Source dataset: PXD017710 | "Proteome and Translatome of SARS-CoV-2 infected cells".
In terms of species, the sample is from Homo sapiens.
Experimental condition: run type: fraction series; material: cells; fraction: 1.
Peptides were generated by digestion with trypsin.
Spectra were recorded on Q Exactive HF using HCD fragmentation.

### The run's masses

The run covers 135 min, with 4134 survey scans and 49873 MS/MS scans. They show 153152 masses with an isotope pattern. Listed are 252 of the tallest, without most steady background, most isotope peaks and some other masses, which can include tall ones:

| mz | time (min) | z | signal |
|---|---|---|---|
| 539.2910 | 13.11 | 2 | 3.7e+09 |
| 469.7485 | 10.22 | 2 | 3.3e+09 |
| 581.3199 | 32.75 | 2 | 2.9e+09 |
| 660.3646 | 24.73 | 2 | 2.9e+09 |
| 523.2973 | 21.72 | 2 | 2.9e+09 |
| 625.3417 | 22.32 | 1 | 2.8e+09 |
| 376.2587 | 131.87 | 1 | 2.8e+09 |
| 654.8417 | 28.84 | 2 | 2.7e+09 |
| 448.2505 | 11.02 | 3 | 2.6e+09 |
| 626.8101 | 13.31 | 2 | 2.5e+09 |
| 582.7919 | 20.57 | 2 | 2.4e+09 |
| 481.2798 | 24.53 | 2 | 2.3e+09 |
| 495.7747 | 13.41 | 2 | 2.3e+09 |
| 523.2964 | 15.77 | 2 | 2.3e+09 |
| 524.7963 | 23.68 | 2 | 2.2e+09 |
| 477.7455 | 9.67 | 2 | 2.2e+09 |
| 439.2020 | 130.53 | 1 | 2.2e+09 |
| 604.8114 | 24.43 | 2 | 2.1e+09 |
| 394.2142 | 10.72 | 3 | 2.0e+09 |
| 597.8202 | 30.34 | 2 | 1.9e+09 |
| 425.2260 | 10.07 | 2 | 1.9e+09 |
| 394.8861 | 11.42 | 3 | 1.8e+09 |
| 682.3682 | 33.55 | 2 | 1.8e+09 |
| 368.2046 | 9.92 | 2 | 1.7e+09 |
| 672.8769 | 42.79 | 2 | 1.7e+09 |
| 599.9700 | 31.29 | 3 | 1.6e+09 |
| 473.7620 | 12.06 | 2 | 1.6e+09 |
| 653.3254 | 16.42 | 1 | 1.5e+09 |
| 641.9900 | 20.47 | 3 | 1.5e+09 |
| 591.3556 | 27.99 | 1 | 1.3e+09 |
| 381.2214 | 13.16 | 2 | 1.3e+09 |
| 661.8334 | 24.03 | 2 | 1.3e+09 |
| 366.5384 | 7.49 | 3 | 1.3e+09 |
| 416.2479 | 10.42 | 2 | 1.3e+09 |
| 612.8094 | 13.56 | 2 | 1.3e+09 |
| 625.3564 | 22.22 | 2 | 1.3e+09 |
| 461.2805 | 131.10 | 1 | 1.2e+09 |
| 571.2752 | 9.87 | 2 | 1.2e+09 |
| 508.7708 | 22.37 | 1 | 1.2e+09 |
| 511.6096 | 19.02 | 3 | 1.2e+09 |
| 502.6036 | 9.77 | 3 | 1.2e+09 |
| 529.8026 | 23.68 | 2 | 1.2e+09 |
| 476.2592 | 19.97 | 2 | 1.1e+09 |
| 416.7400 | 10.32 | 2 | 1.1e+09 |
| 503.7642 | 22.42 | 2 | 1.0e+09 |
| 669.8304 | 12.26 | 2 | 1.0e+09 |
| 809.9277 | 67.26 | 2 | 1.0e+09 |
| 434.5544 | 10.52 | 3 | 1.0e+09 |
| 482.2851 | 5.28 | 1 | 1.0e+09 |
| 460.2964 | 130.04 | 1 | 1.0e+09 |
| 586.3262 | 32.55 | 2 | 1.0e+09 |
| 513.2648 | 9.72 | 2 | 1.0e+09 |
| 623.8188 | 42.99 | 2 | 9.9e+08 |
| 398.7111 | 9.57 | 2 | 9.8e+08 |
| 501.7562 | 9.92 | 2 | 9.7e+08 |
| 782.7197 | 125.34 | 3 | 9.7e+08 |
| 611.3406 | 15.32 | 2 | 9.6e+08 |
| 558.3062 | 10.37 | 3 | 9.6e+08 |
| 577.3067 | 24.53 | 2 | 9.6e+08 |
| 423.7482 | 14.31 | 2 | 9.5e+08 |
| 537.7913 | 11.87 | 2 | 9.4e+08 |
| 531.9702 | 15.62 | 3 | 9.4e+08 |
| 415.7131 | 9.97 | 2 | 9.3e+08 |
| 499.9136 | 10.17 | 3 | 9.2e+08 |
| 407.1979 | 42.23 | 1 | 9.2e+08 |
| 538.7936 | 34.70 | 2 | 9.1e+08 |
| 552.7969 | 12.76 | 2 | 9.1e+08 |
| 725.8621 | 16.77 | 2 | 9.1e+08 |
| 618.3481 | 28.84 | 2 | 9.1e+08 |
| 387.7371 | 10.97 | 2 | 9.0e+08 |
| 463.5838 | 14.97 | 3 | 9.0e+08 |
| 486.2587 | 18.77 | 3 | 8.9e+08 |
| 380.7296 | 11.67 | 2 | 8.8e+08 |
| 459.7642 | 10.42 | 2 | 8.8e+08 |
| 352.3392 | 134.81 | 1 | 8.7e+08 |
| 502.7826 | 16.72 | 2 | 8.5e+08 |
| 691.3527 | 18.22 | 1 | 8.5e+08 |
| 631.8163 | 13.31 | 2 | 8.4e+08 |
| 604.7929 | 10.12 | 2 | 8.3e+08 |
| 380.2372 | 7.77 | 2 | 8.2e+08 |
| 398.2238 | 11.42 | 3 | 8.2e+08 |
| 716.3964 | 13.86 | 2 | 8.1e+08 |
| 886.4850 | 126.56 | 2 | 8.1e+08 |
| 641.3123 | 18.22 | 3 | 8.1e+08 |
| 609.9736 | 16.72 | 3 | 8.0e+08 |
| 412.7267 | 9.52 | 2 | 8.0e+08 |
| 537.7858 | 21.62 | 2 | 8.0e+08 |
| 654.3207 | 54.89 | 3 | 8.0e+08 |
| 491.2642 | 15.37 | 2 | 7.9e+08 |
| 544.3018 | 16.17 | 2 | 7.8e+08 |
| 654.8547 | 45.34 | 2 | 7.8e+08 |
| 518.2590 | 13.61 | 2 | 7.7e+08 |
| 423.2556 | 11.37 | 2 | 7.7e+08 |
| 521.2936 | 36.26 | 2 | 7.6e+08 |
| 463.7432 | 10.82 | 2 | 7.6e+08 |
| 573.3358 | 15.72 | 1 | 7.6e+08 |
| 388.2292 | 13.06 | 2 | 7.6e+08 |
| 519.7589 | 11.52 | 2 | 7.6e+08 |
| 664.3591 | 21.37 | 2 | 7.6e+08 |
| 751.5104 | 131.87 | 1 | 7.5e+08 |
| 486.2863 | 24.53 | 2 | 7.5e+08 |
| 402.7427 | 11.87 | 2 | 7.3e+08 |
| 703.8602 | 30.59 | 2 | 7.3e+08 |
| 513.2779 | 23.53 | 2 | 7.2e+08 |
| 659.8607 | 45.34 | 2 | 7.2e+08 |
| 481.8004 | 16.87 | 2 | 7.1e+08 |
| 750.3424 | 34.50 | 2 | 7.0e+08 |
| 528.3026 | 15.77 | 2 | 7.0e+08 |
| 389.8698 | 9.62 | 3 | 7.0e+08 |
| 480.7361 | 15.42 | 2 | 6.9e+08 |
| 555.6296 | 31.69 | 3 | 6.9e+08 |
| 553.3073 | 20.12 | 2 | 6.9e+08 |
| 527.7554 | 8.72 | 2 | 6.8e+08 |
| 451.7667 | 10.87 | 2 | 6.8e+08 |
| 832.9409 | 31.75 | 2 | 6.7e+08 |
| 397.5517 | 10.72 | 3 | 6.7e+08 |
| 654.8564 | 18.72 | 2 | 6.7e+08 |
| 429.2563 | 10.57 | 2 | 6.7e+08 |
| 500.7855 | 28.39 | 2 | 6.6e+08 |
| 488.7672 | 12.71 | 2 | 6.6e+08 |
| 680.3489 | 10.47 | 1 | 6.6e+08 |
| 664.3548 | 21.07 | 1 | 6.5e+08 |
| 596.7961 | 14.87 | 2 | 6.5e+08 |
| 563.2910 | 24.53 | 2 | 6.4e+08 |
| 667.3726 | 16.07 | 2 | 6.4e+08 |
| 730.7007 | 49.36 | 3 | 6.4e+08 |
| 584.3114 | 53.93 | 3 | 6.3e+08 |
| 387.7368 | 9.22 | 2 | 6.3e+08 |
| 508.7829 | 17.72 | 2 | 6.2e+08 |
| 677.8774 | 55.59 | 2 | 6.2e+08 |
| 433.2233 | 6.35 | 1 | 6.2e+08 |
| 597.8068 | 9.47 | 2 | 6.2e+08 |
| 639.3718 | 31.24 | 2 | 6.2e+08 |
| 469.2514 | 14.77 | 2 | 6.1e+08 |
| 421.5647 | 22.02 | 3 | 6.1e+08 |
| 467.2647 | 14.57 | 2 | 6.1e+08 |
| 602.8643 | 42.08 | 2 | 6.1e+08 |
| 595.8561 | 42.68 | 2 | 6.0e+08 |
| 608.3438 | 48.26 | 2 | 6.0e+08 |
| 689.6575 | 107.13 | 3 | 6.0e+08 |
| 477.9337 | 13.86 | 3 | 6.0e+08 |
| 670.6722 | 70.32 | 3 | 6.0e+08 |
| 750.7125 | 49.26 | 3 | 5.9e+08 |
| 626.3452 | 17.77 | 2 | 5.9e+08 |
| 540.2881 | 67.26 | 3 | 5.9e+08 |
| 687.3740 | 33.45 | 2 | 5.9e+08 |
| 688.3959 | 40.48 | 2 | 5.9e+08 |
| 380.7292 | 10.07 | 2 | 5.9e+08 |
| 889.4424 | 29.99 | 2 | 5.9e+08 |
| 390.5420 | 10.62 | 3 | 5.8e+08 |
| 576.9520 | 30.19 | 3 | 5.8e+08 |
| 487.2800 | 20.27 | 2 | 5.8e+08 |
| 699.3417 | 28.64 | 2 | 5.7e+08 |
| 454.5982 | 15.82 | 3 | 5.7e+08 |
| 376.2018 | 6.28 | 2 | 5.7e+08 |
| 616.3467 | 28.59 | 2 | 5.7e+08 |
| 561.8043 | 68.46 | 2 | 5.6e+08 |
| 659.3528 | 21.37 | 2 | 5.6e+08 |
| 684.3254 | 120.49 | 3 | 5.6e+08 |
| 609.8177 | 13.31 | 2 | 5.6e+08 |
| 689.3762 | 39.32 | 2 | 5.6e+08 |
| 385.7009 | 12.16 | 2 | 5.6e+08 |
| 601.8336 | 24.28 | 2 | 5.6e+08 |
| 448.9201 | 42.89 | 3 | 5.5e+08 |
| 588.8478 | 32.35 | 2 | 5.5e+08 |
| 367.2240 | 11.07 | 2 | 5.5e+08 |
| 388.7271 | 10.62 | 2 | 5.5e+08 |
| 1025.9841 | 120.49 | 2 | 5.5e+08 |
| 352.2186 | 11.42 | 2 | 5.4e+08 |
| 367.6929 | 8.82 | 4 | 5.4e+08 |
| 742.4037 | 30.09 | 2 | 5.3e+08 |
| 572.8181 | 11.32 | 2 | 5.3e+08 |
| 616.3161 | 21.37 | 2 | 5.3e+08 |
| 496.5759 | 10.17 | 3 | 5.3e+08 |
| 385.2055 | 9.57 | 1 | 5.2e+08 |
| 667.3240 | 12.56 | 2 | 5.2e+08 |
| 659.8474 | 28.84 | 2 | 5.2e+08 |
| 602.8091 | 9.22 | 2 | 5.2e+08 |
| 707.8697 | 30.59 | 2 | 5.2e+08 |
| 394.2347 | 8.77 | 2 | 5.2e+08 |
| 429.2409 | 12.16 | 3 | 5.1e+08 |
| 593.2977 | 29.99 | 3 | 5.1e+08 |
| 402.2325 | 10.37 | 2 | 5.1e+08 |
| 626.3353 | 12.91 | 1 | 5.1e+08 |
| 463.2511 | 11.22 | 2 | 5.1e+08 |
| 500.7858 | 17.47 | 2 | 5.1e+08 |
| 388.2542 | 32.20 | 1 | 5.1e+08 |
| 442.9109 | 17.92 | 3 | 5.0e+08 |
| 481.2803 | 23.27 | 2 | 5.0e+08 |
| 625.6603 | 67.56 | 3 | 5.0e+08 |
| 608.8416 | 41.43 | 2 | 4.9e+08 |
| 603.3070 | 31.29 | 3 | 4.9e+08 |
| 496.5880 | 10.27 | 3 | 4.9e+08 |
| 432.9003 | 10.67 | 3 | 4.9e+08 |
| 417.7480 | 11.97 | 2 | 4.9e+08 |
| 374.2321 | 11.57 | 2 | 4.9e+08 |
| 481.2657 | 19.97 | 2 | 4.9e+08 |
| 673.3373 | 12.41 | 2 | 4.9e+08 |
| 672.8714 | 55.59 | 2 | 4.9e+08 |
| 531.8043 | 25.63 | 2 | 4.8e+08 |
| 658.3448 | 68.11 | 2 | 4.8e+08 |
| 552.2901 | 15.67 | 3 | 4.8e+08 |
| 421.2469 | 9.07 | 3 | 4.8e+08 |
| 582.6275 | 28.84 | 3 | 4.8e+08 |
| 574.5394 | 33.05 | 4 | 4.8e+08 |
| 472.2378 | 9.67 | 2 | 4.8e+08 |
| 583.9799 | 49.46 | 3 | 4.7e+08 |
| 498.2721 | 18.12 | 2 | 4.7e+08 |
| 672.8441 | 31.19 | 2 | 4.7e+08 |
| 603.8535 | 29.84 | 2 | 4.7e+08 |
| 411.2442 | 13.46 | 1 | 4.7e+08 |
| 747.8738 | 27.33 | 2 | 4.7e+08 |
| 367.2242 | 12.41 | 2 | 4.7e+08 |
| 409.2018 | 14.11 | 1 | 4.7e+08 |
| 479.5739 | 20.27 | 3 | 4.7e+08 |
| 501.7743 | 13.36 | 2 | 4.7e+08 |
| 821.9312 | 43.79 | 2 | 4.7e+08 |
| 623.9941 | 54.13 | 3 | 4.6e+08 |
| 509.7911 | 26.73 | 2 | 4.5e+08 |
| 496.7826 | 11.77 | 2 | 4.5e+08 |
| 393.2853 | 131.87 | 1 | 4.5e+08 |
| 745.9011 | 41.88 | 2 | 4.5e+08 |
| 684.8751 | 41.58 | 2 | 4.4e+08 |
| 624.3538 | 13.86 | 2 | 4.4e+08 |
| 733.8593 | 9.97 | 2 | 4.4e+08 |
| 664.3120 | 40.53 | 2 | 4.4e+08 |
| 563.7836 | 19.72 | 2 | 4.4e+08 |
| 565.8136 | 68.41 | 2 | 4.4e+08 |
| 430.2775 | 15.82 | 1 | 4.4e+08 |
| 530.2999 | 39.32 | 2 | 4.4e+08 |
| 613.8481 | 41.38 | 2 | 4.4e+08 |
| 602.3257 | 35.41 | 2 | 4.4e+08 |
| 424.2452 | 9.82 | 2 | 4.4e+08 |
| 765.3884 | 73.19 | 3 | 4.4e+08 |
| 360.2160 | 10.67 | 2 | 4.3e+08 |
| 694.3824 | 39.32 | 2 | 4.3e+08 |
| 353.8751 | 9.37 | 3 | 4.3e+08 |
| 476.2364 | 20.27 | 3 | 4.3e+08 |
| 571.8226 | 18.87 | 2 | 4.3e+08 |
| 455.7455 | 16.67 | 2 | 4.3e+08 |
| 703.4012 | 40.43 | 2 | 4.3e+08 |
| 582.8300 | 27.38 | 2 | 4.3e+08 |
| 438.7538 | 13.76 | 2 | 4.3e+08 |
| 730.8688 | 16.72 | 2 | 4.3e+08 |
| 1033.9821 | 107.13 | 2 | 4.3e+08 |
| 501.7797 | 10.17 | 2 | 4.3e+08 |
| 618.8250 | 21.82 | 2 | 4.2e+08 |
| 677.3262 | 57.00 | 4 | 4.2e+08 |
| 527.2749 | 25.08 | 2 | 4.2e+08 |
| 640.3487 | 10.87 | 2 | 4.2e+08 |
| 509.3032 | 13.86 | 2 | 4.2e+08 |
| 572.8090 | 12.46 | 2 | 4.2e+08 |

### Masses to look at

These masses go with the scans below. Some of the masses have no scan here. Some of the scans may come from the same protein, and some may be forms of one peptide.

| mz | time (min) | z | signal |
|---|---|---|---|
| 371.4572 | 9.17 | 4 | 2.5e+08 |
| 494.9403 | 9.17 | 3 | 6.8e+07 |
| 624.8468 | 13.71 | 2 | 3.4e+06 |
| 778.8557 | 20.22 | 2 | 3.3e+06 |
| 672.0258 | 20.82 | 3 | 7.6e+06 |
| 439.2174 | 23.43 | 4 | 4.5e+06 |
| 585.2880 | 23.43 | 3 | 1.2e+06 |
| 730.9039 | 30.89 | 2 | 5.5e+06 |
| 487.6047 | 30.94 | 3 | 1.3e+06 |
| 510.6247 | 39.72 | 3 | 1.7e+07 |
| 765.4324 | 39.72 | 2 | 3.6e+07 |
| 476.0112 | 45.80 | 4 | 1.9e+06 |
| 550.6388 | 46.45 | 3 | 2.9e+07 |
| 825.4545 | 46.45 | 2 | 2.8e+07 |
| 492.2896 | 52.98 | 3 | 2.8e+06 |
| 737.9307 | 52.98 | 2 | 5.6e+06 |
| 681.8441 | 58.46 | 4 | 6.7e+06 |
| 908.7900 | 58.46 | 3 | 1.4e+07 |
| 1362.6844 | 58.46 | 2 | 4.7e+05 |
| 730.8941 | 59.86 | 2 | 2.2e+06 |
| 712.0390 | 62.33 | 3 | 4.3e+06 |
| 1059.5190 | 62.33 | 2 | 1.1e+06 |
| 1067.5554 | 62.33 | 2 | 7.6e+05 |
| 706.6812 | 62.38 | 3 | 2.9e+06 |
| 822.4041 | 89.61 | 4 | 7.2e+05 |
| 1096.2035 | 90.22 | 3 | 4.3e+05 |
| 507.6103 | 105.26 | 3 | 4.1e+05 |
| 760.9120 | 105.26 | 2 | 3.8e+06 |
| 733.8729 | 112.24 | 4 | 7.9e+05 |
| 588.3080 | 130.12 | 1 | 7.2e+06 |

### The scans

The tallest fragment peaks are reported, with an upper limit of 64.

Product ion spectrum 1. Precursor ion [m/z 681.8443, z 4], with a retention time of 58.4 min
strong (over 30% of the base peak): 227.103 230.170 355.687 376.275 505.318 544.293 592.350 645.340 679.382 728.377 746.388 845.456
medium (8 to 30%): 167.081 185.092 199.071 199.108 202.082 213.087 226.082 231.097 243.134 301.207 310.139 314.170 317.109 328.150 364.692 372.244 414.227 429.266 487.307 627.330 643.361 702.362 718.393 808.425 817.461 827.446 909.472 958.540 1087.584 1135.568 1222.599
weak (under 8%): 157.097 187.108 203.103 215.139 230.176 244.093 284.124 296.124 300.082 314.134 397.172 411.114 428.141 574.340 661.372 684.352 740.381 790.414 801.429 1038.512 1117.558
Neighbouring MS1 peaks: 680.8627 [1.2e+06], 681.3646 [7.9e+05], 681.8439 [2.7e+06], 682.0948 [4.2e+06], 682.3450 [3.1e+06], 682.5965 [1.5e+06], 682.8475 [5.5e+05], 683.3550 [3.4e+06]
Interpretation: [+229.1629]-AAGDTTVIENSDVSPETESSEK[+229.1629]
Chance of being right: 0.99
Not ruled out: none close
Peak assignments: 746.388 [b6]; 728.377 [b6-H2O]; 376.275 [y1]; 845.456 [b7]; 679.382 [y4]; 544.293 [b4]; 592.350 [y3]; 505.318 [y2]; 230.170 [whole tag]; 227.103 [int. PE]; 645.340 [b5]; 310.139 [int. PET-H2O]; 199.108 [int. PE-CO]; 909.472 [y6]; 958.540 [b8]; 1135.568 [y8]; 827.446 [b7-H2O]; 202.082 [int. NS]; 627.330 [b5-H2O]; 808.425 [y5]; 718.393 [a6]; 817.461 [a7]; 185.092 [int. SP]; 328.150 [int. PET]; 167.081 [int. SP-H2O]; 429.266 [b3]; 301.207 [b1]; 226.082 [int. EN-H2O]; 372.244 [b2]; 317.109 [int. NSD]; 487.307 [y2-H2O]; 1087.584 [b9]; 231.097 [int. ET]; 243.134 [int. IE]; 1222.599 [y9]; 213.087 [int. ET-H2O]; 187.108 [int. VS]; 314.134 [int. SPE]; 157.097 [int. SP-CO]; 790.414 [y5-H2O]; 215.139 [int. IE-CO]; 661.372 [y4-H2O]; 203.103 [int. TT]; 244.093 [int. EN]; 1038.512 [y7]; 574.340 [y3-H2O]; 296.124 [int. SPE-H2O]; 1117.558 [y8-H2O]

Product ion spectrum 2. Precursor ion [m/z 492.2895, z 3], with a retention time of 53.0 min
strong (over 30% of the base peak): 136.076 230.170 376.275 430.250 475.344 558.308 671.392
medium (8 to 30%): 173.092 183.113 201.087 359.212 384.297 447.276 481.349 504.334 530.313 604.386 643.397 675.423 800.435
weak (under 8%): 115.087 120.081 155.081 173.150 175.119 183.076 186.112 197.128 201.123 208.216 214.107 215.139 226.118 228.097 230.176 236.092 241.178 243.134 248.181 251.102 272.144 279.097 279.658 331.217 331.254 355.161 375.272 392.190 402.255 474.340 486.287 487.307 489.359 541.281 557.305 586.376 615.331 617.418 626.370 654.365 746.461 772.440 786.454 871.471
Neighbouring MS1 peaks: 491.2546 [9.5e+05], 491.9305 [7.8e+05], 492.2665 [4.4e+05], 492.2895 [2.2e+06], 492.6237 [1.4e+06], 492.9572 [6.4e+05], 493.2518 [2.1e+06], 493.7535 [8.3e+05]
Interpretation: [+229.1629]-EAQLEAEVK[+229.1629]
Chance of being right: 0.99
Not ruled out: none close
Peak assignments: 558.308 [b3]; 376.275 [y1]; 475.344 [y2]; 430.250 [b2]; 671.392 [b4]; 230.170 [whole tag]; 359.212 [b1]; 800.435 [b5]; 675.423 [y4]; 530.313 [a3]; 604.386 [y3]; 643.397 [a4]; 173.092 [int. EA-CO]; 201.087 [int. EA]; 331.217 [a1]; 586.376 [y3-H2O]; 402.255 [a2]; 871.471 [b6]; 243.134 [int. LE]; 772.440 [a5]; 654.365 [b4-NH3]; 541.281 [b3-NH3]; 786.454 [y5-H2O]; 215.139 [int. LE-CO]; 183.076 [int. EA-H2O]; 486.287 [p-H2O^3]

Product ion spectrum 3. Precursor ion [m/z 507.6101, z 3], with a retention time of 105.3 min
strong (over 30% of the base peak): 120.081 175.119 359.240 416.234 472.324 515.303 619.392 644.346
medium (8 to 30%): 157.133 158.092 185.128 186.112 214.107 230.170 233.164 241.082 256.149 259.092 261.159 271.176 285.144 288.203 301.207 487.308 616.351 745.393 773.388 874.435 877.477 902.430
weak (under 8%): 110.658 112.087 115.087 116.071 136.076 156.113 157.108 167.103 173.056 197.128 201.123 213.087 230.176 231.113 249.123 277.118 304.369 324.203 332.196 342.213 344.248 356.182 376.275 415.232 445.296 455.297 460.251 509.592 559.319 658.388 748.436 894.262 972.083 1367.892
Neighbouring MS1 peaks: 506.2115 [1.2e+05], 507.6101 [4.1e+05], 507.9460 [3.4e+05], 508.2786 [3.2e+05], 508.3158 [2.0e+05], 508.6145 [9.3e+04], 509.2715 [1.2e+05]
Interpretation: [+229.1629]-ADVEEEFLALR
Chance of being right: 0.99
Not ruled out: none close
Peak assignments: 416.234 [b2]; 120.081 [imm. F]; 175.119 [y1]; 359.240 [y3]; 644.346 [b4]; 472.324 [y4]; 619.392 [y5]; 515.303 [b3]; 773.388 [b5]; 902.430 [b6]; 745.393 [a5]; 230.170 [whole tag]; 157.133 [int. LA-CO]; 158.092 [y1-NH3]; 616.351 [a4]; 241.082 [int. EE-H2O]; 271.176 [y2-NH3]; 487.308 [a3]; 288.203 [y2]; 185.128 [int. LA]; 874.435 [a6]; 877.477 [y7]; 301.207 [b1]; 233.164 [int. FL-CO]; 261.159 [int. FL]; 259.092 [int. EE]; 342.213 [y3-NH3]; 332.196 [int. FLA]; 748.436 [y6]; 277.118 [int. EF]; 455.297 [y4-NH3]; 157.108 [y1-H2O]; 249.123 [int. EF-CO]; 112.087 [imm. R-NH3]

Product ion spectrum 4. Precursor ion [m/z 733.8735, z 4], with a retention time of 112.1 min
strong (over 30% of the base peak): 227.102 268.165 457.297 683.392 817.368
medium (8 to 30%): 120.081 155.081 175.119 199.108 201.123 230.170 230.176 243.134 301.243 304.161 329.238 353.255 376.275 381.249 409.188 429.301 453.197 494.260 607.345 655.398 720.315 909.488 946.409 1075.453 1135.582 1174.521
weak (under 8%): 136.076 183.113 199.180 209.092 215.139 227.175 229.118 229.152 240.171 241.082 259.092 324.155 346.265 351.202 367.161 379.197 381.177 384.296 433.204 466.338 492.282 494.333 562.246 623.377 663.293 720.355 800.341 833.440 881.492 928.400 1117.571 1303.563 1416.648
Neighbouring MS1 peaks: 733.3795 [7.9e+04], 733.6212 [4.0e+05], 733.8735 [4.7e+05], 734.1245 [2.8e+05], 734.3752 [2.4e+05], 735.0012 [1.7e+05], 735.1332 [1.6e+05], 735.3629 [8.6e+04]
Interpretation: [+229.1629]-VQPEPEPEPGLLLEVEEPGTEEER as its M+1 isotope
Chance of being right: 0.99
Not ruled out: none close
Peak assignments: 457.297 [b2]; 817.368 [y7]; 683.392 [b4]; 227.102 [int. PE]; 268.165 [int. PGL]; 909.488 [b6]; 329.238 [b1]; 199.108 [int. PE-CO]; 155.081 [int. PG]; 175.119 [y1]; 230.170 [whole tag]; 720.315 [y6]; 655.398 [a4]; 304.161 [y2]; 381.249 [int. PGLL]; 1135.582 [b8]; 301.243 [a1]; 1075.453 [y9]; 201.123 [int. EV-CO]; 243.134 [int. LE]; 946.409 [y8]; 429.301 [a2]; 607.345 [int. PEPGLL]; 453.197 [int. PEPE]; 1174.521 [y10]; 494.260 [int. PEPGL]; 409.188 [y7^2]; 259.092 [int. EE]; 229.118 [int. EV]; 209.092 [int. PE-H2O]; 241.082 [int. EE-H2O]; 623.377 [int. PGLLLE]; 381.177 [int. PEPG]; 881.492 [a6]; 433.204 [y3]; 1303.563 [y11]; 928.400 [y8-H2O]; 1416.648 [y12]; 199.180 [int. LL-CO]; 215.139 [int. LE-CO]; 324.155 [int. PEP]; 663.293 [y5]; 562.246 [y4]; 800.341 [y7-NH3]; 227.175 [int. LL]; 494.333 [int. PGLLL]; 1117.571 [b8-H2O]

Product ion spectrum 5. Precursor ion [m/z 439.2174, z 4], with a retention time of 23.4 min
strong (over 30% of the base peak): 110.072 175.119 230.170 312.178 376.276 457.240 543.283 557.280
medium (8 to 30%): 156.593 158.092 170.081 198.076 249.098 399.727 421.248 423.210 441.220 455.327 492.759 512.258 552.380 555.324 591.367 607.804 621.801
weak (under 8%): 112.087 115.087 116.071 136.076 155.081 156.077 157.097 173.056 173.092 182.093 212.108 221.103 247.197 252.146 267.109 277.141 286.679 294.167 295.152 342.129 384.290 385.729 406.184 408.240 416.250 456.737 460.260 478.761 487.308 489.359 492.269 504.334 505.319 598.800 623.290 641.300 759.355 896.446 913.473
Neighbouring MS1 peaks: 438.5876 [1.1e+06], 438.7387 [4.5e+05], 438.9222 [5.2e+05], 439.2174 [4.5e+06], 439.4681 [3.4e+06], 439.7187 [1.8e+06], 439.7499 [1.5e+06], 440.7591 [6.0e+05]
Interpretation: [+229.1629]-WRPEDAEEAEHR
Chance of being right: 0.99
Not ruled out: none close
Peak assignments: 457.240 [b5^2]; 175.119 [y1]; 312.178 [y2]; 110.072 [imm. H]; 230.170 [whole tag]; 557.280 [b7^2]; 492.759 [b6^2]; 555.324 [b2-NH3]; 399.727 [b4^2]; 441.220 [y3]; 156.593 [y2^2]; 621.801 [b8^2]; 512.258 [y4]; 249.098 [int. EH-H2O]; 158.092 [y1-NH3]; 423.210 [y3-H2O]; 112.087 [imm. R-NH3]; 212.108 [y3-H2O^2]; 896.446 [b5-NH3]; 294.167 [y2-H2O]; 267.109 [int. EH]; 286.679 [b2^2]; 913.473 [b5]; 342.129 [int. PED]; 295.152 [y2-NH3]; 641.300 [y5]; 623.290 [y5-H2O]; 416.250 [b1]

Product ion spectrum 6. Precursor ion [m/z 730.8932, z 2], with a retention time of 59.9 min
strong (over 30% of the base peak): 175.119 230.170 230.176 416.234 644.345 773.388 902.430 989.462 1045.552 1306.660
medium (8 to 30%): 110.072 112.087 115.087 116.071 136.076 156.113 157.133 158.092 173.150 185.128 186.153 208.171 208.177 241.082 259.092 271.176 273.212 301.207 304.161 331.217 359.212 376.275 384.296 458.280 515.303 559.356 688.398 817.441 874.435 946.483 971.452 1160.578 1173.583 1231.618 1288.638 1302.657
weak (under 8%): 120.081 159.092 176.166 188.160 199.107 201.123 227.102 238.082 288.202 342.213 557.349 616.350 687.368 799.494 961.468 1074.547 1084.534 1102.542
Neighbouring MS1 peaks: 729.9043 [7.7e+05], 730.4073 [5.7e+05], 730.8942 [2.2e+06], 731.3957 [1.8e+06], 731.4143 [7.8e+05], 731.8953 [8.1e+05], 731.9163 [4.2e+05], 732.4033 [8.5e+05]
Interpretation: [+229.1629]-ADVEEESLALR
Chance of being right: 0.99
Not ruled out: none close
Peak assignments: 230.170 [whole tag]; 175.119 [y1]; 416.234 [b2]; 773.388 [b5]; 644.345 [b4]; 989.462 [b7]; 902.430 [b6]; 1045.552 [y9]; 971.452 [b7-H2O]; 559.356 [y5]; 158.092 [y1-NH3]; 273.212 [a1]; 515.303 [b3]; 817.441 [y7]; 1160.578 [y10]; 301.207 [b1]; 241.082 [int. EE-H2O]; 259.092 [int. EE]; 688.398 [y6]; 1173.583 [b9]; 271.176 [y2-NH3]; 157.133 [int. LA-CO]; 185.128 [int. LA]; 112.087 [imm. R-NH3]; 946.483 [y8]; 874.435 [a6]; 288.202 [y2]; 961.468 [a7]; 342.213 [y3-NH3]; 201.123 [int. SL]; 1084.534 [b8-H2O]; 1102.542 [b8]; 1074.547 [a8]; 616.350 [a4]

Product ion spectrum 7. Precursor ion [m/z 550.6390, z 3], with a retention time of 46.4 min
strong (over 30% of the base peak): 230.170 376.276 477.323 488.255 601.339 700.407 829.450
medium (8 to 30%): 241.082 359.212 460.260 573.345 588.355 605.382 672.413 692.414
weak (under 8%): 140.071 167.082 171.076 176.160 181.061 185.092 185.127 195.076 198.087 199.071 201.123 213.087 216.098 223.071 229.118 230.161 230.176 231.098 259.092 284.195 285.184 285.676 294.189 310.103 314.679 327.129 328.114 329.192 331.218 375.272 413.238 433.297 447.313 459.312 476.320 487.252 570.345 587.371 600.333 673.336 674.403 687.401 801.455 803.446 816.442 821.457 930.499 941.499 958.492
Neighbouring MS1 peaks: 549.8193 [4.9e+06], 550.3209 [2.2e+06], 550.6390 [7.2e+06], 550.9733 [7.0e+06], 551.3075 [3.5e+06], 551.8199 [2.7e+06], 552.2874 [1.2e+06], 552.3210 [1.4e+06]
Interpretation: [+229.1629]-EELVEESQTK[+229.1629]
Chance of being right: 0.99
Not ruled out: none close
Peak assignments: 601.339 [b3]; 488.255 [b2]; 477.323 [y2]; 700.407 [b4]; 376.276 [y1]; 829.450 [b5]; 230.170 [whole tag]; 573.345 [a3]; 588.355 [y3-NH3]; 359.212 [b1]; 460.260 [a2]; 605.382 [y3]; 241.082 [int. EE-H2O]; 692.414 [y4]; 672.413 [a4]; 958.492 [b6]; 259.092 [int. EE]; 801.455 [a5]; 216.098 [int. SQ]; 459.312 [y2-H2O]; 674.403 [y4-H2O]; 294.189 [y3-H2O^2]; 231.098 [int. EE-CO]; 331.218 [a1]; 587.371 [y3-H2O]; 229.118 [int. VE]; 198.087 [int. SQ-H2O]; 803.446 [y5-H2O]; 821.457 [y5]; 201.123 [int. VE-CO]; 230.161 [y2-H2O^2]; 930.499 [a6]

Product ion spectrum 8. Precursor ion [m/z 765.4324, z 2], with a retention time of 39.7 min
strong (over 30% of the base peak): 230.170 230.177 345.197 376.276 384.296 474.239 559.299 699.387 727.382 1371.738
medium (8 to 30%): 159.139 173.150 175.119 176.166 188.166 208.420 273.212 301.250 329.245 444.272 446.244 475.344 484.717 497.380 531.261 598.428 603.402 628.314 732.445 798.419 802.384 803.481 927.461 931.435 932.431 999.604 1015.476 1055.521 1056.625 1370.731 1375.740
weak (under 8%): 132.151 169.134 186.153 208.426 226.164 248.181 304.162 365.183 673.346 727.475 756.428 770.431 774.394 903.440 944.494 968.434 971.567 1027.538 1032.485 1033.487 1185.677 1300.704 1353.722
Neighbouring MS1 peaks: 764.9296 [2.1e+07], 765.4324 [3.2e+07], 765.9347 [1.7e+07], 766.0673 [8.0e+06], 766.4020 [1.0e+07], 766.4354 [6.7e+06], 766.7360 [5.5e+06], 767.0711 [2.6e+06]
Interpretation: [+229.1629]-DEGPVAEQVK[+229.1629]
Chance of being right: 0.99
Not ruled out: none close
Peak assignments: 230.170 [whole tag]; 345.197 [b1]; 376.276 [y1]; 474.239 [b2]; 727.382 [b5]; 699.387 [a5]; 927.461 [b7]; 531.261 [b3]; 1055.521 [b8]; 446.244 [a2]; 798.419 [b6]; 475.344 [y2]; 603.402 [y3]; 803.481 [y5]; 732.445 [y4]; 1056.625 [y8]; 628.314 [b4]; 999.604 [y7]; 756.428 [p-H2O^2]; 1185.677 [y9]

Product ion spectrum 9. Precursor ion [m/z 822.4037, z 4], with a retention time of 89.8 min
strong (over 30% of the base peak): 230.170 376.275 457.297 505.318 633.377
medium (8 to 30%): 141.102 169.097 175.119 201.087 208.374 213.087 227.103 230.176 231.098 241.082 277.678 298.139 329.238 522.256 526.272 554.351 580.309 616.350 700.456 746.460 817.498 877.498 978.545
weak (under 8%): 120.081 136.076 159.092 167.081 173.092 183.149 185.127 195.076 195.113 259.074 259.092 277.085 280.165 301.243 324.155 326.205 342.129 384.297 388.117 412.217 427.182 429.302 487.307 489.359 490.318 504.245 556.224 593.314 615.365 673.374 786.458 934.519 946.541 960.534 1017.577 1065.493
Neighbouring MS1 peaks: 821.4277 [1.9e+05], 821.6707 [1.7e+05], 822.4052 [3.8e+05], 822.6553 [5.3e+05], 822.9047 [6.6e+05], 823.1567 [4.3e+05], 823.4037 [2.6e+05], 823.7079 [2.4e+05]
Interpretation: [+229.1629]-VQPPPETPAEEEM[+15.9949]ETETEAEALQEK[+229.1629]
Chance of being right: 0.99
Not ruled out: none close
Peak assignments: 457.297 [b2]; 376.275 [y1]; 230.170 [whole tag]; 505.318 [y2]; 633.377 [y3]; 978.545 [b7]; 746.460 [y4]; 329.238 [b1]; 877.498 [b6]; 213.087 [int. ET-H2O]; 616.350 [y3-NH3]; 201.087 [int. AE]; 241.082 [int. EE-H2O]; 298.139 [int. PAE]; 817.498 [y5]; 169.097 [int. PA]; 231.098 [int. ET]; 554.351 [b3]; 141.102 [int. PA-CO]; 227.103 [int. PE]; 522.256 [int. PPPET]; 277.085 [int. EM[+15.9949]]; 259.092 [int. EE]; 301.243 [a1]; 427.182 [int. PAEE]; 324.155 [int. PPE]; 946.541 [y6]; 259.074 [int. EM[+15.9949]-H2O]; 1017.577 [y7]; 487.307 [y2-H2O]; 429.302 [a2]; 185.127 [int. AL]; 173.092 [int. AE-CO]; 960.534 [b7-H2O]; 615.365 [y3-H2O]; 195.113 [int. PP]; 556.224 [int. PAEEE]

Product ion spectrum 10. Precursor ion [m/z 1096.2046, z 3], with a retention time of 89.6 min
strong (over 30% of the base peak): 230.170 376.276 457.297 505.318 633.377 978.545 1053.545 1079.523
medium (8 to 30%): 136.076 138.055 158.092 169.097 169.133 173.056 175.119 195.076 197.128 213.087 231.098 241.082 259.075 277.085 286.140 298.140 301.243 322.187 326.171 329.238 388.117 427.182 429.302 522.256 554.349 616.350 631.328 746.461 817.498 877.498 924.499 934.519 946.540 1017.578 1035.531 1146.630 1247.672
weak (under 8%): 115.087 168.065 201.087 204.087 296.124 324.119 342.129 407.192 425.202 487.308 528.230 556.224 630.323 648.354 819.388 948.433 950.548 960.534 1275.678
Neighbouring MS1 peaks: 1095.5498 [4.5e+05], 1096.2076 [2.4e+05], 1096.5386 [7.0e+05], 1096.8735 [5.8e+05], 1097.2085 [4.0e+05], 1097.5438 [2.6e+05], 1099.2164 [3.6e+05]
Same neutral mass as scan 9, in a different charge state and at about the same time. Shared peaks include that scan's b7, y1, y2, y3, y4, y5, y6 and y7.
Interpretation: [+229.1629]-VQPPPETPAEEEM[+15.9949]ETETEAEALQEK[+229.1629]
Chance of being right: 0.99
Not ruled out: none close
Peak assignments: 457.297 [b2]; 230.170 [whole tag]; 978.545 [b7]; 376.276 [y1]; 633.377 [y3]; 505.318 [y2]; 817.498 [y5]; 329.238 [b1]; 746.461 [y4]; 1017.578 [y7]; 877.498 [b6]; 277.085 [int. EM[+15.9949]]; 946.540 [y6]; 301.243 [a1]; 231.098 [int. ET]; 169.097 [int. PA]; 259.075 [int. EM[+15.9949]-H2O]; 1146.630 [b9]; 554.349 [b3]; 298.140 [int. PAE]; 213.087 [int. ET-H2O]; 1247.672 [y9]; 427.182 [int. PAEE]; 522.256 [int. PPPET]; 616.350 [y3-NH3]; 429.302 [a2]; 1275.678 [b10]; 950.548 [a7]; 556.224 [int. PAEEE]; 960.534 [b7-H2O]; 487.308 [y2-H2O]; 201.087 [int. AE]; 425.202 [int. PPET]

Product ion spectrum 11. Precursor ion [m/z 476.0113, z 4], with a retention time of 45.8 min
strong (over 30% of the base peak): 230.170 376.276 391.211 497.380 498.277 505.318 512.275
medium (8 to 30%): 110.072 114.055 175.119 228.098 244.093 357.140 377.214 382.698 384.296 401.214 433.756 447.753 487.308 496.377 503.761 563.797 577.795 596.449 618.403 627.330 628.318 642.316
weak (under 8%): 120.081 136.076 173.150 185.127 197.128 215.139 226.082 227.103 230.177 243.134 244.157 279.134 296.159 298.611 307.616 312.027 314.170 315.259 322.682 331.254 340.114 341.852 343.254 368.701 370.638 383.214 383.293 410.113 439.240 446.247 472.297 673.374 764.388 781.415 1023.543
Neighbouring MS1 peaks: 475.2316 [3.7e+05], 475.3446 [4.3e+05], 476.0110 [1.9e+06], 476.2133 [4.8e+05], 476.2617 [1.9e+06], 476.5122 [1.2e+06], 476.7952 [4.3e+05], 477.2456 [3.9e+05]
Interpretation: [+229.1629]-EREHLEMELEK[+229.1629]
Chance of being right: 0.99
Not ruled out: none close
Peak assignments: 512.275 [b6^2]; 376.276 [y1]; 505.318 [y2]; 230.170 [whole tag]; 391.211 [b4^2]; 642.316 [b8^2]; 487.308 [y2-H2O]; 577.795 [b7^2]; 447.753 [b5^2]; 382.698 [b4-NH3^2]; 503.761 [b6-NH3^2]; 618.403 [y3]; 110.072 [imm. H]; 627.330 [b3-NH3]; 244.157 [y2-H2O^2]; 764.388 [b4-NH3]; 781.415 [b4]; 314.170 [b3-NH3^2]; 1023.543 [b6]; 341.852 [b6^3]; 215.139 [int. LE-CO]; 243.134 [int. LE]; 439.240 [b5-NH3^2]; 322.682 [b3^2]

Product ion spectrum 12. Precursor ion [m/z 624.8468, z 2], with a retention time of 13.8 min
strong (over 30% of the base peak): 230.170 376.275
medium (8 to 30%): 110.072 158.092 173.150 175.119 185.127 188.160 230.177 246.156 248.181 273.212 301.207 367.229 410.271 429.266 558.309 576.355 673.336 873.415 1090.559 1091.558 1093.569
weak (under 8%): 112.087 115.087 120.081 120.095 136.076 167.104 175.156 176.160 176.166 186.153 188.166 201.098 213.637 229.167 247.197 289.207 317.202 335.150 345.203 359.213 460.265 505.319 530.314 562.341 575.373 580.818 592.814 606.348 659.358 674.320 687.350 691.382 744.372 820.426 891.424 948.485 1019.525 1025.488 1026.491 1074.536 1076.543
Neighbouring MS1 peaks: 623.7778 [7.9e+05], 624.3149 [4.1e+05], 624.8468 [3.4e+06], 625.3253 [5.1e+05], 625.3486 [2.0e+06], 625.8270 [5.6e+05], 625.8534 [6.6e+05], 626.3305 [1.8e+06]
Interpretation: [+229.1629]-AQEDAEK[+229.1629]
Chance of being right: 0.85
Not ruled out: none close
Peak assignments: 230.170 [whole tag]; 376.275 [y1]; 673.336 [b4]; 873.415 [b6]; 301.207 [b1]; 273.212 [a1]; 576.355 [y3]; 429.266 [b2]; 558.309 [b3]; 691.382 [y4]; 505.319 [y2]; 530.314 [a3]; 820.426 [y5]; 948.485 [y6]; 744.372 [b5]

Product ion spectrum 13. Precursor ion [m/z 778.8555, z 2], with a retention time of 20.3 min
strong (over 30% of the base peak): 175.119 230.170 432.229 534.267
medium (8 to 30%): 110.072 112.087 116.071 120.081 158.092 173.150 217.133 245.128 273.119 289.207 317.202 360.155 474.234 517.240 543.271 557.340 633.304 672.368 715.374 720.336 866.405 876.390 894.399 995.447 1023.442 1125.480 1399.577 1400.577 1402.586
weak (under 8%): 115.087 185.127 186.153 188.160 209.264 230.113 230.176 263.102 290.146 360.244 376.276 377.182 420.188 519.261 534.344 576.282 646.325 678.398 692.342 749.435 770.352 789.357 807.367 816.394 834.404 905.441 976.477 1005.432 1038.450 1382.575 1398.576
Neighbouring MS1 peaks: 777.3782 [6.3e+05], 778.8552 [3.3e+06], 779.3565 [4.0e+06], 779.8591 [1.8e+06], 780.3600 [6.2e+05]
Interpretation: [+229.1629]-SDSGGSSSEPFDR
Chance of being right: 0.99
Not ruled out: none close
Peak assignments: 175.119 [y1]; 534.267 [y4]; 230.170 [whole tag]; 432.229 [b2]; 517.240 [y4-NH3]; 1125.480 [y11]; 217.133 [int. PF-CO]; 1023.442 [b9]; 158.092 [y1-NH3]; 995.447 [a9]; 894.399 [b8]; 360.155 [int. PFD]; 317.202 [b1]; 633.304 [b5]; 876.390 [b8-H2O]; 273.119 [y2-NH3]; 720.336 [b6]; 289.207 [a1]; 866.405 [a8]; 245.128 [int. PF]; 120.081 [imm. F]; 112.087 [imm. R-NH3]; 807.367 [b7]; 420.188 [y3-NH3]; 1005.432 [b9-H2O]; 519.261 [b3]; 692.342 [a6]; 789.357 [b7-H2O]; 576.282 [b4]; 290.146 [y2]; 1038.450 [y10]; 263.102 [int. FD]

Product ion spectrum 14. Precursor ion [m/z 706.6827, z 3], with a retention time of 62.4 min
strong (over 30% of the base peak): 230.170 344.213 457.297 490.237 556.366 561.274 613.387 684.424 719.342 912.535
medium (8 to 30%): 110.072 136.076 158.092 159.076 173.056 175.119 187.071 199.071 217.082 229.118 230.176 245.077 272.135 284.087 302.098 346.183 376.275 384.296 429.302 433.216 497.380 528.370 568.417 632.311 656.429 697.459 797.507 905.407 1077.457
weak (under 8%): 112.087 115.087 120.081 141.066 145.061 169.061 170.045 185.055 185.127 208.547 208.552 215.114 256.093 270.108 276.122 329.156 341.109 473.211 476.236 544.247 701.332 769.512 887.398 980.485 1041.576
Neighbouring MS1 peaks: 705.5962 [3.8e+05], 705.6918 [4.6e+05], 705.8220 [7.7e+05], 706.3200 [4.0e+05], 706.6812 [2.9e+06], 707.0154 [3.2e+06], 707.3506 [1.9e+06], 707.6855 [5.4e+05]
Interpretation: [+229.1629]-NLVGALDEGDGESAAGSGGGR
Chance of being right: 0.99
Not ruled out: none close
Peak assignments: 684.424 [b5]; 613.387 [b4]; 457.297 [b2]; 556.366 [b3]; 719.342 [y9]; 490.237 [y6]; 561.274 [y7]; 912.535 [b7]; 230.170 [whole tag]; 344.213 [b1]; 632.311 [y8]; 245.077 [int. DE]; 656.429 [a5]; 797.507 [b6]; 905.407 [y11]; 429.302 [a2]; 175.119 [y1]; 187.071 [int. EG]; 229.118 [int. LD]; 158.092 [y1-NH3]; 346.183 [y4]; 173.056 [int. GD]; 302.098 [int. DEG]; 284.087 [int. DEG-H2O]; 433.216 [y5]; 217.082 [int. ES]; 528.370 [a3]; 159.076 [int. SA]; 199.071 [int. ES-H2O]; 272.135 [y3-NH3]; 1077.457 [y13]; 473.211 [y6-NH3]; 1041.576 [b8]; 215.114 [y2-NH3]; 329.156 [y4-NH3]; 887.398 [y11-H2O]; 112.087 [imm. R-NH3]; 701.332 [y9-H2O]; 145.061 [int. GS]; 769.512 [a6]; 544.247 [y7-NH3]; 185.127 [int. AL]; 169.061 [int. EG-H2O]; 141.066 [int. SA-H2O]

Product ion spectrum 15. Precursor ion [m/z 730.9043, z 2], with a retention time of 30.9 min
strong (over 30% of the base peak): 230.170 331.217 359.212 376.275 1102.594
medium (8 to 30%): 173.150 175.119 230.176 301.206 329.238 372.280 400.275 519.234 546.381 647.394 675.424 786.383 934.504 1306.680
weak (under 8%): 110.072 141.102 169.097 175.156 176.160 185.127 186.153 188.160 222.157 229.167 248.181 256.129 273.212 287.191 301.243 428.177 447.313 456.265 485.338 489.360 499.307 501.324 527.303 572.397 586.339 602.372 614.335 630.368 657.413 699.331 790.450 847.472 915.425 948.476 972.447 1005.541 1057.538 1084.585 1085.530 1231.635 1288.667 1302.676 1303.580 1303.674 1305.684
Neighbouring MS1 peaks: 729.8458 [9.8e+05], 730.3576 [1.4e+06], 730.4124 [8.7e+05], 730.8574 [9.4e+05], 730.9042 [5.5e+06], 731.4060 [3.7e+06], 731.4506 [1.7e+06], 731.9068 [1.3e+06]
Interpretation: [+229.1629]-EPASGDEGIK[+229.1629]
Chance of being right: 0.99
Not ruled out: none close
Peak assignments: 230.170 [whole tag]; 359.212 [b1]; 331.217 [a1]; 376.275 [y1]; 1102.594 [y9]; 675.424 [y4]; 546.381 [y3]; 786.383 [b6]; 934.504 [y7]; 847.472 [y6]; 972.447 [b8]; 1005.541 [y8]; 489.360 [y2]; 169.097 [int. PA]; 428.177 [int. PASGD]; 527.303 [b3]; 141.102 [int. PA-CO]; 915.425 [b7]; 456.265 [b2]; 657.413 [y4-H2O]; 499.307 [a3]; 1085.530 [b9]; 1057.538 [a9]; 790.450 [y5]; 256.129 [int. PAS]; 614.335 [b4]; 586.339 [a4]; 1084.585 [y9-H2O]

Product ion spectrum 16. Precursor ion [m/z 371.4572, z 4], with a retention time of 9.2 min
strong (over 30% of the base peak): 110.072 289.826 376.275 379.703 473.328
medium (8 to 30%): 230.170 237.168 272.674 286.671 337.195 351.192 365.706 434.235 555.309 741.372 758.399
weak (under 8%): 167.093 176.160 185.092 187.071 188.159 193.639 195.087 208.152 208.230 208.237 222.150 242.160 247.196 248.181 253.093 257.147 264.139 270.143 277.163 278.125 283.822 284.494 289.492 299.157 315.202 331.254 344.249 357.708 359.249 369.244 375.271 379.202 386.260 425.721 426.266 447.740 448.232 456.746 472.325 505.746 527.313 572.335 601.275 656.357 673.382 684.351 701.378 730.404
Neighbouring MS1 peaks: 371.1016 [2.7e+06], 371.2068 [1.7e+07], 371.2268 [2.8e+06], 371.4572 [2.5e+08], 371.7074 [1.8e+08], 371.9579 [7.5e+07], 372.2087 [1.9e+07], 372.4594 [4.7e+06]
Interpretation: [+229.1629]-RGEEGHDPK[+229.1629]
Chance of being right: 0.99
Not ruled out: none close
Peak assignments: 110.072 [imm. H]; 376.275 [y1]; 379.703 [b5^2]; 473.328 [y2]; 230.170 [whole tag]; 351.192 [b4^2]; 237.168 [y2^2]; 286.671 [b3^2]; 758.399 [b5]; 555.309 [b3-NH3]; 741.372 [b5-NH3]; 167.093 [int. GH-CO]; 448.232 [b6^2]; 684.351 [b4-NH3]; 701.378 [b4]; 426.266 [b2-NH3]; 253.093 [int. HD]; 505.746 [b7^2]; 299.157 [b6^3]; 193.639 [b1^2]; 187.071 [int. GE]; 673.382 [a4]; 572.335 [b3]; 195.087 [int. GH]; 730.404 [a5]; 359.249 [y1-NH3]; 222.150 [b2^2]

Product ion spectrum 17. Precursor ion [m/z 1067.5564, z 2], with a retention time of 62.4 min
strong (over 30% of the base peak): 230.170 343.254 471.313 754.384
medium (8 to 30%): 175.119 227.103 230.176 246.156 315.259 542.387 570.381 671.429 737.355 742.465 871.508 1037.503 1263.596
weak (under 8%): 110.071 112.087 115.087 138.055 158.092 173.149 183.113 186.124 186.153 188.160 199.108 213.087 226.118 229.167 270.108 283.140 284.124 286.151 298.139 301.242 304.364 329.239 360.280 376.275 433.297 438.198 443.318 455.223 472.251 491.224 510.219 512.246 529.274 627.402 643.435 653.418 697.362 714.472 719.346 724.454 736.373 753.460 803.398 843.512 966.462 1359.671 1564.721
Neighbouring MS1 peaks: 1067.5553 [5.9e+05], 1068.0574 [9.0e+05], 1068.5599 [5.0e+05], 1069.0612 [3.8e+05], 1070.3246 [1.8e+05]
Interpretation: [+229.1629]-IQVTAEPEAPDGPAGPEAR
Chance of being right: 0.99
Not ruled out: none close
Peak assignments: 754.384 [y8]; 230.170 [whole tag]; 471.313 [b2]; 343.254 [b1]; 315.259 [a1]; 175.119 [y1]; 871.508 [b6]; 570.381 [b3]; 671.429 [b4]; 1263.596 [y13]; 742.465 [b5]; 246.156 [y2]; 542.387 [a3]; 227.103 [int. EP]; 1037.503 [y11]; 737.355 [y8-NH3]; 298.139 [int. AEP]; 284.124 [int. APD]; 697.362 [y7]; 158.092 [y1-NH3]; 843.512 [a6]; 443.318 [a2]; 966.462 [y10]; 512.246 [y5-NH3]; 736.373 [y8-H2O]; 199.108 [int. EP-CO]; 529.274 [y5]; 213.087 [int. PD]; 438.198 [int. PDGPA]; 112.087 [imm. R-NH3]; 653.418 [b4-H2O]; 1564.721 [y16]; 283.140 [int. GPAG]; 455.223 [y4-NH3]; 270.108 [int. PDG]; 724.454 [b5-H2O]; 226.118 [int. GPA]; 643.435 [a4]; 714.472 [a5]; 472.251 [y4]; 510.219 [int. PEAPD]

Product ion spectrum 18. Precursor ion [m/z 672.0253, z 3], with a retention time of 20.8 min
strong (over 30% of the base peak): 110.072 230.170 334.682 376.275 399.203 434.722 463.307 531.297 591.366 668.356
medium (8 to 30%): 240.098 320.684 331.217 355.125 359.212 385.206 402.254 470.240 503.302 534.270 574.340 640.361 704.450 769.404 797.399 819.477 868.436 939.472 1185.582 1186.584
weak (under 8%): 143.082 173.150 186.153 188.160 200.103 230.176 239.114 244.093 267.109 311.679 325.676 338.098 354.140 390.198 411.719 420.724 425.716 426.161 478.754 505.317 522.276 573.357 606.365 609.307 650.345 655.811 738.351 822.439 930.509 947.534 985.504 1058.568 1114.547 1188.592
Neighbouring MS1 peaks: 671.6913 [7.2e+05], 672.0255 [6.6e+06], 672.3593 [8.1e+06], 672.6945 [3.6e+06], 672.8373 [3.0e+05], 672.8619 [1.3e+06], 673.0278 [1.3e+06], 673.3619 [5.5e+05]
Interpretation: [+229.1629]-TAEHEAAQQDLQSK[+229.1629]
Chance of being right: 0.99
Not ruled out: none close
Peak assignments: 531.297 [b3]; 399.203 [b5^2]; 334.682 [b4^2]; 434.722 [b6^2]; 110.072 [imm. H]; 230.170 [whole tag]; 463.307 [y2]; 376.275 [y1]; 668.356 [b4]; 591.366 [y3]; 797.399 [b5]; 704.450 [y4]; 470.240 [b7^2]; 868.436 [b6]; 819.477 [y5]; 574.340 [y3-NH3]; 640.361 [a4]; 331.217 [b1]; 402.254 [b2]; 503.302 [a3]; 939.472 [b7]; 769.404 [a5]; 534.270 [b8^2]; 947.534 [y6]; 200.103 [int. AQ]; 930.509 [y6-NH3]; 425.716 [b6-H2O^2]; 267.109 [int. EH]; 655.811 [b10^2]; 573.357 [y3-H2O]; 244.093 [int. QD]; 239.114 [int. EH-CO]; 390.198 [b5-H2O^2]; 1058.568 [y7-NH3]; 325.676 [b4-H2O^2]; 143.082 [int. AA]; 650.345 [b4-H2O]

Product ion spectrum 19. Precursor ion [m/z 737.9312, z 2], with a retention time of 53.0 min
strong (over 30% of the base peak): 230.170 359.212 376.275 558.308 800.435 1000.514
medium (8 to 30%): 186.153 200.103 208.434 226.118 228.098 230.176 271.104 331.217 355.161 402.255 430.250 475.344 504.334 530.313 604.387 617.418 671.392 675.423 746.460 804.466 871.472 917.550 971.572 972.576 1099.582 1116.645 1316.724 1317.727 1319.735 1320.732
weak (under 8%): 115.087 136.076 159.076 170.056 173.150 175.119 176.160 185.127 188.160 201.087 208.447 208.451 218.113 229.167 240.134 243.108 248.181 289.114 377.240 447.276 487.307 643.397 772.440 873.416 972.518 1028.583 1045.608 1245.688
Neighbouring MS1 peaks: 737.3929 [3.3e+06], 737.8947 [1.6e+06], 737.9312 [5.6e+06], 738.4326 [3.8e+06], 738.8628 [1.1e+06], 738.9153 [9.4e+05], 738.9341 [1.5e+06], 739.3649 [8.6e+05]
The same neutral mass as scan 2, in a different charge state and at about the same time. Shared peaks include scan 2's b3, b4, b5, b6, y1, y2, y3 and y4.
Interpretation: [+229.1629]-EAQLEAEVK[+229.1629]
Chance of being right: 0.99
Not ruled out: none close
Peak assignments: 230.170 [whole tag]; 376.275 [y1]; 558.308 [b3]; 359.212 [b1]; 800.435 [b5]; 1000.514 [b7]; 430.250 [b2]; 475.344 [y2]; 675.423 [y4]; 331.217 [a1]; 671.392 [b4]; 871.472 [b6]; 530.313 [a3]; 804.466 [y5]; 917.550 [y6]; 402.255 [a2]; 200.103 [int. AQ]; 1116.645 [y8]; 604.387 [y3]; 1099.582 [b8]; 643.397 [a4]; 772.440 [a5]; 972.518 [a7]; 201.087 [int. EA]; 1045.608 [y7]; 1028.583 [y7-NH3]

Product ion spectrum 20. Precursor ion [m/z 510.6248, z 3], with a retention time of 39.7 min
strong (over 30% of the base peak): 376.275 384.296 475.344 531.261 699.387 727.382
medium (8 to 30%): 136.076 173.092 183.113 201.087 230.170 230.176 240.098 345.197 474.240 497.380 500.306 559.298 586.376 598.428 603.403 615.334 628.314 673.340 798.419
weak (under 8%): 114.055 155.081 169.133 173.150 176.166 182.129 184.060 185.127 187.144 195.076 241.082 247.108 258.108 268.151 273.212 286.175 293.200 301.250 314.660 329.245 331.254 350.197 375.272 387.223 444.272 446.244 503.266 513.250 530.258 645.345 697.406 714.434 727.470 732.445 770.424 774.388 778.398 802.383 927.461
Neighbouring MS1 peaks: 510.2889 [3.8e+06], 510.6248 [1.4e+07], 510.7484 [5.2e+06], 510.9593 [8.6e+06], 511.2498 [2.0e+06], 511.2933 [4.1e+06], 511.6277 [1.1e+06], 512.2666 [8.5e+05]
Same neutral mass as scan 8, at another charge and at about the same time. Recurring here: scan 8's b4, b5, b6, b7, y1, y2, y3 and y4.
Interpretation: [+229.1629]-DEGPVAEQVK[+229.1629]
Chance of being right: 0.99
Not ruled out: none close
Peak assignments: 531.261 [b3]; 376.275 [y1]; 727.382 [b5]; 699.387 [a5]; 475.344 [y2]; 230.170 [whole tag]; 474.240 [b2]; 628.314 [b4]; 798.419 [b6]; 345.197 [b1]; 603.403 [y3]; 586.376 [y3-NH3]; 201.087 [int. AE]; 500.306 [y7^2]; 240.098 [int. EQ-H2O]; 173.092 [int. AE-CO]; 446.244 [a2]; 927.461 [b7]; 732.445 [y4]; 770.424 [a6]; 503.266 [a3]; 714.434 [y4-H2O]; 513.250 [b3-H2O]; 155.081 [int. GP]; 258.108 [int. EQ]

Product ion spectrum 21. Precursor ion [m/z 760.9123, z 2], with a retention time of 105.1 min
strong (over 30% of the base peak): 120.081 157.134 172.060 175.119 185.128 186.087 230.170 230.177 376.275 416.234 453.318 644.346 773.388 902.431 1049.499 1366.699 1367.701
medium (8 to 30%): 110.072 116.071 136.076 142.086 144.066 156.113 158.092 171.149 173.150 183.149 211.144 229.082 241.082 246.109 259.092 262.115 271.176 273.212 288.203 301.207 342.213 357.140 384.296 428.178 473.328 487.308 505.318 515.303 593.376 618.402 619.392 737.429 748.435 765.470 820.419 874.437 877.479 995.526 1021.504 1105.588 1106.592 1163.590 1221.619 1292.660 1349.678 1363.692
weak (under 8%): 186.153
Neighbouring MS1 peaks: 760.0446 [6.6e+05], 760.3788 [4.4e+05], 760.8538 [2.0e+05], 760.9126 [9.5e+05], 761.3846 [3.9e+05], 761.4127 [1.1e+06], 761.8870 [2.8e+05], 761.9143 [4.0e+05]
Same neutral mass as scan 3, in a different charge state and at about the same time. Shared peaks include scan 3's b4, b5, b6, y1, y2, y5, y6 and y7.
Interpretation: [+229.1629]-ADVEEEFLALR
Chance of being right: 0.99
Not ruled out: none close
Peak assignments: 230.170 [whole tag]; 175.119 [y1]; 902.431 [b6]; 120.081 [imm. F]; 416.234 [b2]; 773.388 [b5]; 1049.499 [b7]; 644.346 [b4]; 1106.592 [y9+i]; 1105.588 [y9]; 158.092 [y1-NH3]; 619.392 [y5]; 515.303 [b3]; 273.212 [a1]; 748.435 [y6]; 271.176 [y2-NH3]; 301.207 [b1]; 877.479 [y7]; 874.437 [a6]; 288.203 [y2]; 1021.504 [a7]; 487.308 [a3]; 342.213 [y3-NH3]

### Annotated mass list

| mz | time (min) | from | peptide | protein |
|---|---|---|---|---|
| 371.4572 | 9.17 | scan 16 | [+229.1629]-RGEEGHDPK[+229.1629] | HNRNPA3 |
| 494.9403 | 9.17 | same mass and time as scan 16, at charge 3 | [+229.1629]-RGEEGHDPK[+229.1629] | HNRNPA3 |
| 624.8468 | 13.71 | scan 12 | [+229.1629]-AQEDAEK[+229.1629] | RABEP1 (or a close relative) |
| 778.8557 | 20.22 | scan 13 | [+229.1629]-SDSGGSSSEPFDR | PRRC2A |
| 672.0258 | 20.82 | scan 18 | [+229.1629]-TAEHEAAQQDLQSK[+229.1629] | KTN1 |
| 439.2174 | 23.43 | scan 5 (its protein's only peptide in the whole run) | [+229.1629]-WRPEDAEEAEHR | SLBP (rests on one peptide) |
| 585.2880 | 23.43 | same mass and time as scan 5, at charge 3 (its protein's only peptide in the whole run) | [+229.1629]-WRPEDAEEAEHR | SLBP (rests on one peptide) |
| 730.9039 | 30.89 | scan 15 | [+229.1629]-EPASGDEGIK[+229.1629] | MKI67 |
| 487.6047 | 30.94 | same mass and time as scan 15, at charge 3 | [+229.1629]-EPASGDEGIK[+229.1629] | MKI67 |
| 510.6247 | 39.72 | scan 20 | [+229.1629]-DEGPVAEQVK[+229.1629] | ATXN2L |
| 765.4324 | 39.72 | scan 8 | [+229.1629]-DEGPVAEQVK[+229.1629] | ATXN2L |
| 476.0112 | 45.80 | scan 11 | [+229.1629]-EREHLEMELEK[+229.1629] | KTN1 |
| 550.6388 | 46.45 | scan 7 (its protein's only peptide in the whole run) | [+229.1629]-EELVEESQTK[+229.1629] | PUDP (rests on one peptide) |
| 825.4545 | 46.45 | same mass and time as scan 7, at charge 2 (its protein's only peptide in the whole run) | [+229.1629]-EELVEESQTK[+229.1629] | PUDP (rests on one peptide) |
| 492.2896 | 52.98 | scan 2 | [+229.1629]-EAQLEAEVK[+229.1629] | GOPC |
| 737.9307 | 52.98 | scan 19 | [+229.1629]-EAQLEAEVK[+229.1629] | GOPC |
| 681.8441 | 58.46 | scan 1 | [+229.1629]-AAGDTTVIENSDVSPETESSEK[+229.1629] | KTN1 |
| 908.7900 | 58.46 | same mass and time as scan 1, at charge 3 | [+229.1629]-AAGDTTVIENSDVSPETESSEK[+229.1629] | KTN1 |
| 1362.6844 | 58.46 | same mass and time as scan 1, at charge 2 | [+229.1629]-AAGDTTVIENSDVSPETESSEK[+229.1629] | KTN1 |
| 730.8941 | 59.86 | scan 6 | [+229.1629]-ADVEEESLALR | MKI67 |
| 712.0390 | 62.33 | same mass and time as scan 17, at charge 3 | [+229.1629]-IQVTAEPEAPDGPAGPEAR | SOWAHC |
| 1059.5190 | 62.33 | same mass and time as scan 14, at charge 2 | [+229.1629]-NLVGALDEGDGESAAGSGGGR | SOWAHC |
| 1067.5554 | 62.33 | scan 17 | [+229.1629]-IQVTAEPEAPDGPAGPEAR | SOWAHC |
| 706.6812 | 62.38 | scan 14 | [+229.1629]-NLVGALDEGDGESAAGSGGGR | SOWAHC |
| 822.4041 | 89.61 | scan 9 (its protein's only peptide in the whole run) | [+229.1629]-VQPPPETPAEEEM[+15.9949]ETETEAEALQEK[+229.1629] | PELP1 (rests on one peptide) |
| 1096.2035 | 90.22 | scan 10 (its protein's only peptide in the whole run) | [+229.1629]-VQPPPETPAEEEM[+15.9949]ETETEAEALQEK[+229.1629] | PELP1 (rests on one peptide) |
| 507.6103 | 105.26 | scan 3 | [+229.1629]-ADVEEEFLALR | MKI67 |
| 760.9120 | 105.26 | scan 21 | [+229.1629]-ADVEEEFLALR | MKI67 |
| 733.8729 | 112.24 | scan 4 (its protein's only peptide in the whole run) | [+229.1629]-VQPEPEPEPGLLLEVEEPGTEEER as its M+1 isotope | PELP1 (rests on one peptide) |
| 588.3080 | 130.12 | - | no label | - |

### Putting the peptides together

- Scans 1, 11 and 18: 3 peptides of Kinectin (KTN1, Q86UP2). These scans cover residues 508-521, 1205-1215 and 1300-1321 of its 1357 residues.
- Scans 3, 6, 15 and 21: 3 peptides of Proliferation marker protein Ki-67 (MKI67, P46013). These scans cover residues 1154-1164, 2246-2256 and 2635-2644 of its 3256 residues.
- Scans 4, 9 and 10: 2 peptides of Proline-, glutamic acid- and leucine-rich protein 1 (PELP1, Q8IZL8). These scans cover residues 995-1018 and 1076-1100 of its 1130 residues.
- Scans 14 and 17: 2 peptides of Ankyrin repeat domain-containing protein SOWAHC (SOWAHC, Q53LP3). These scans cover residues 97-115 and 392-412 of its 525 residues.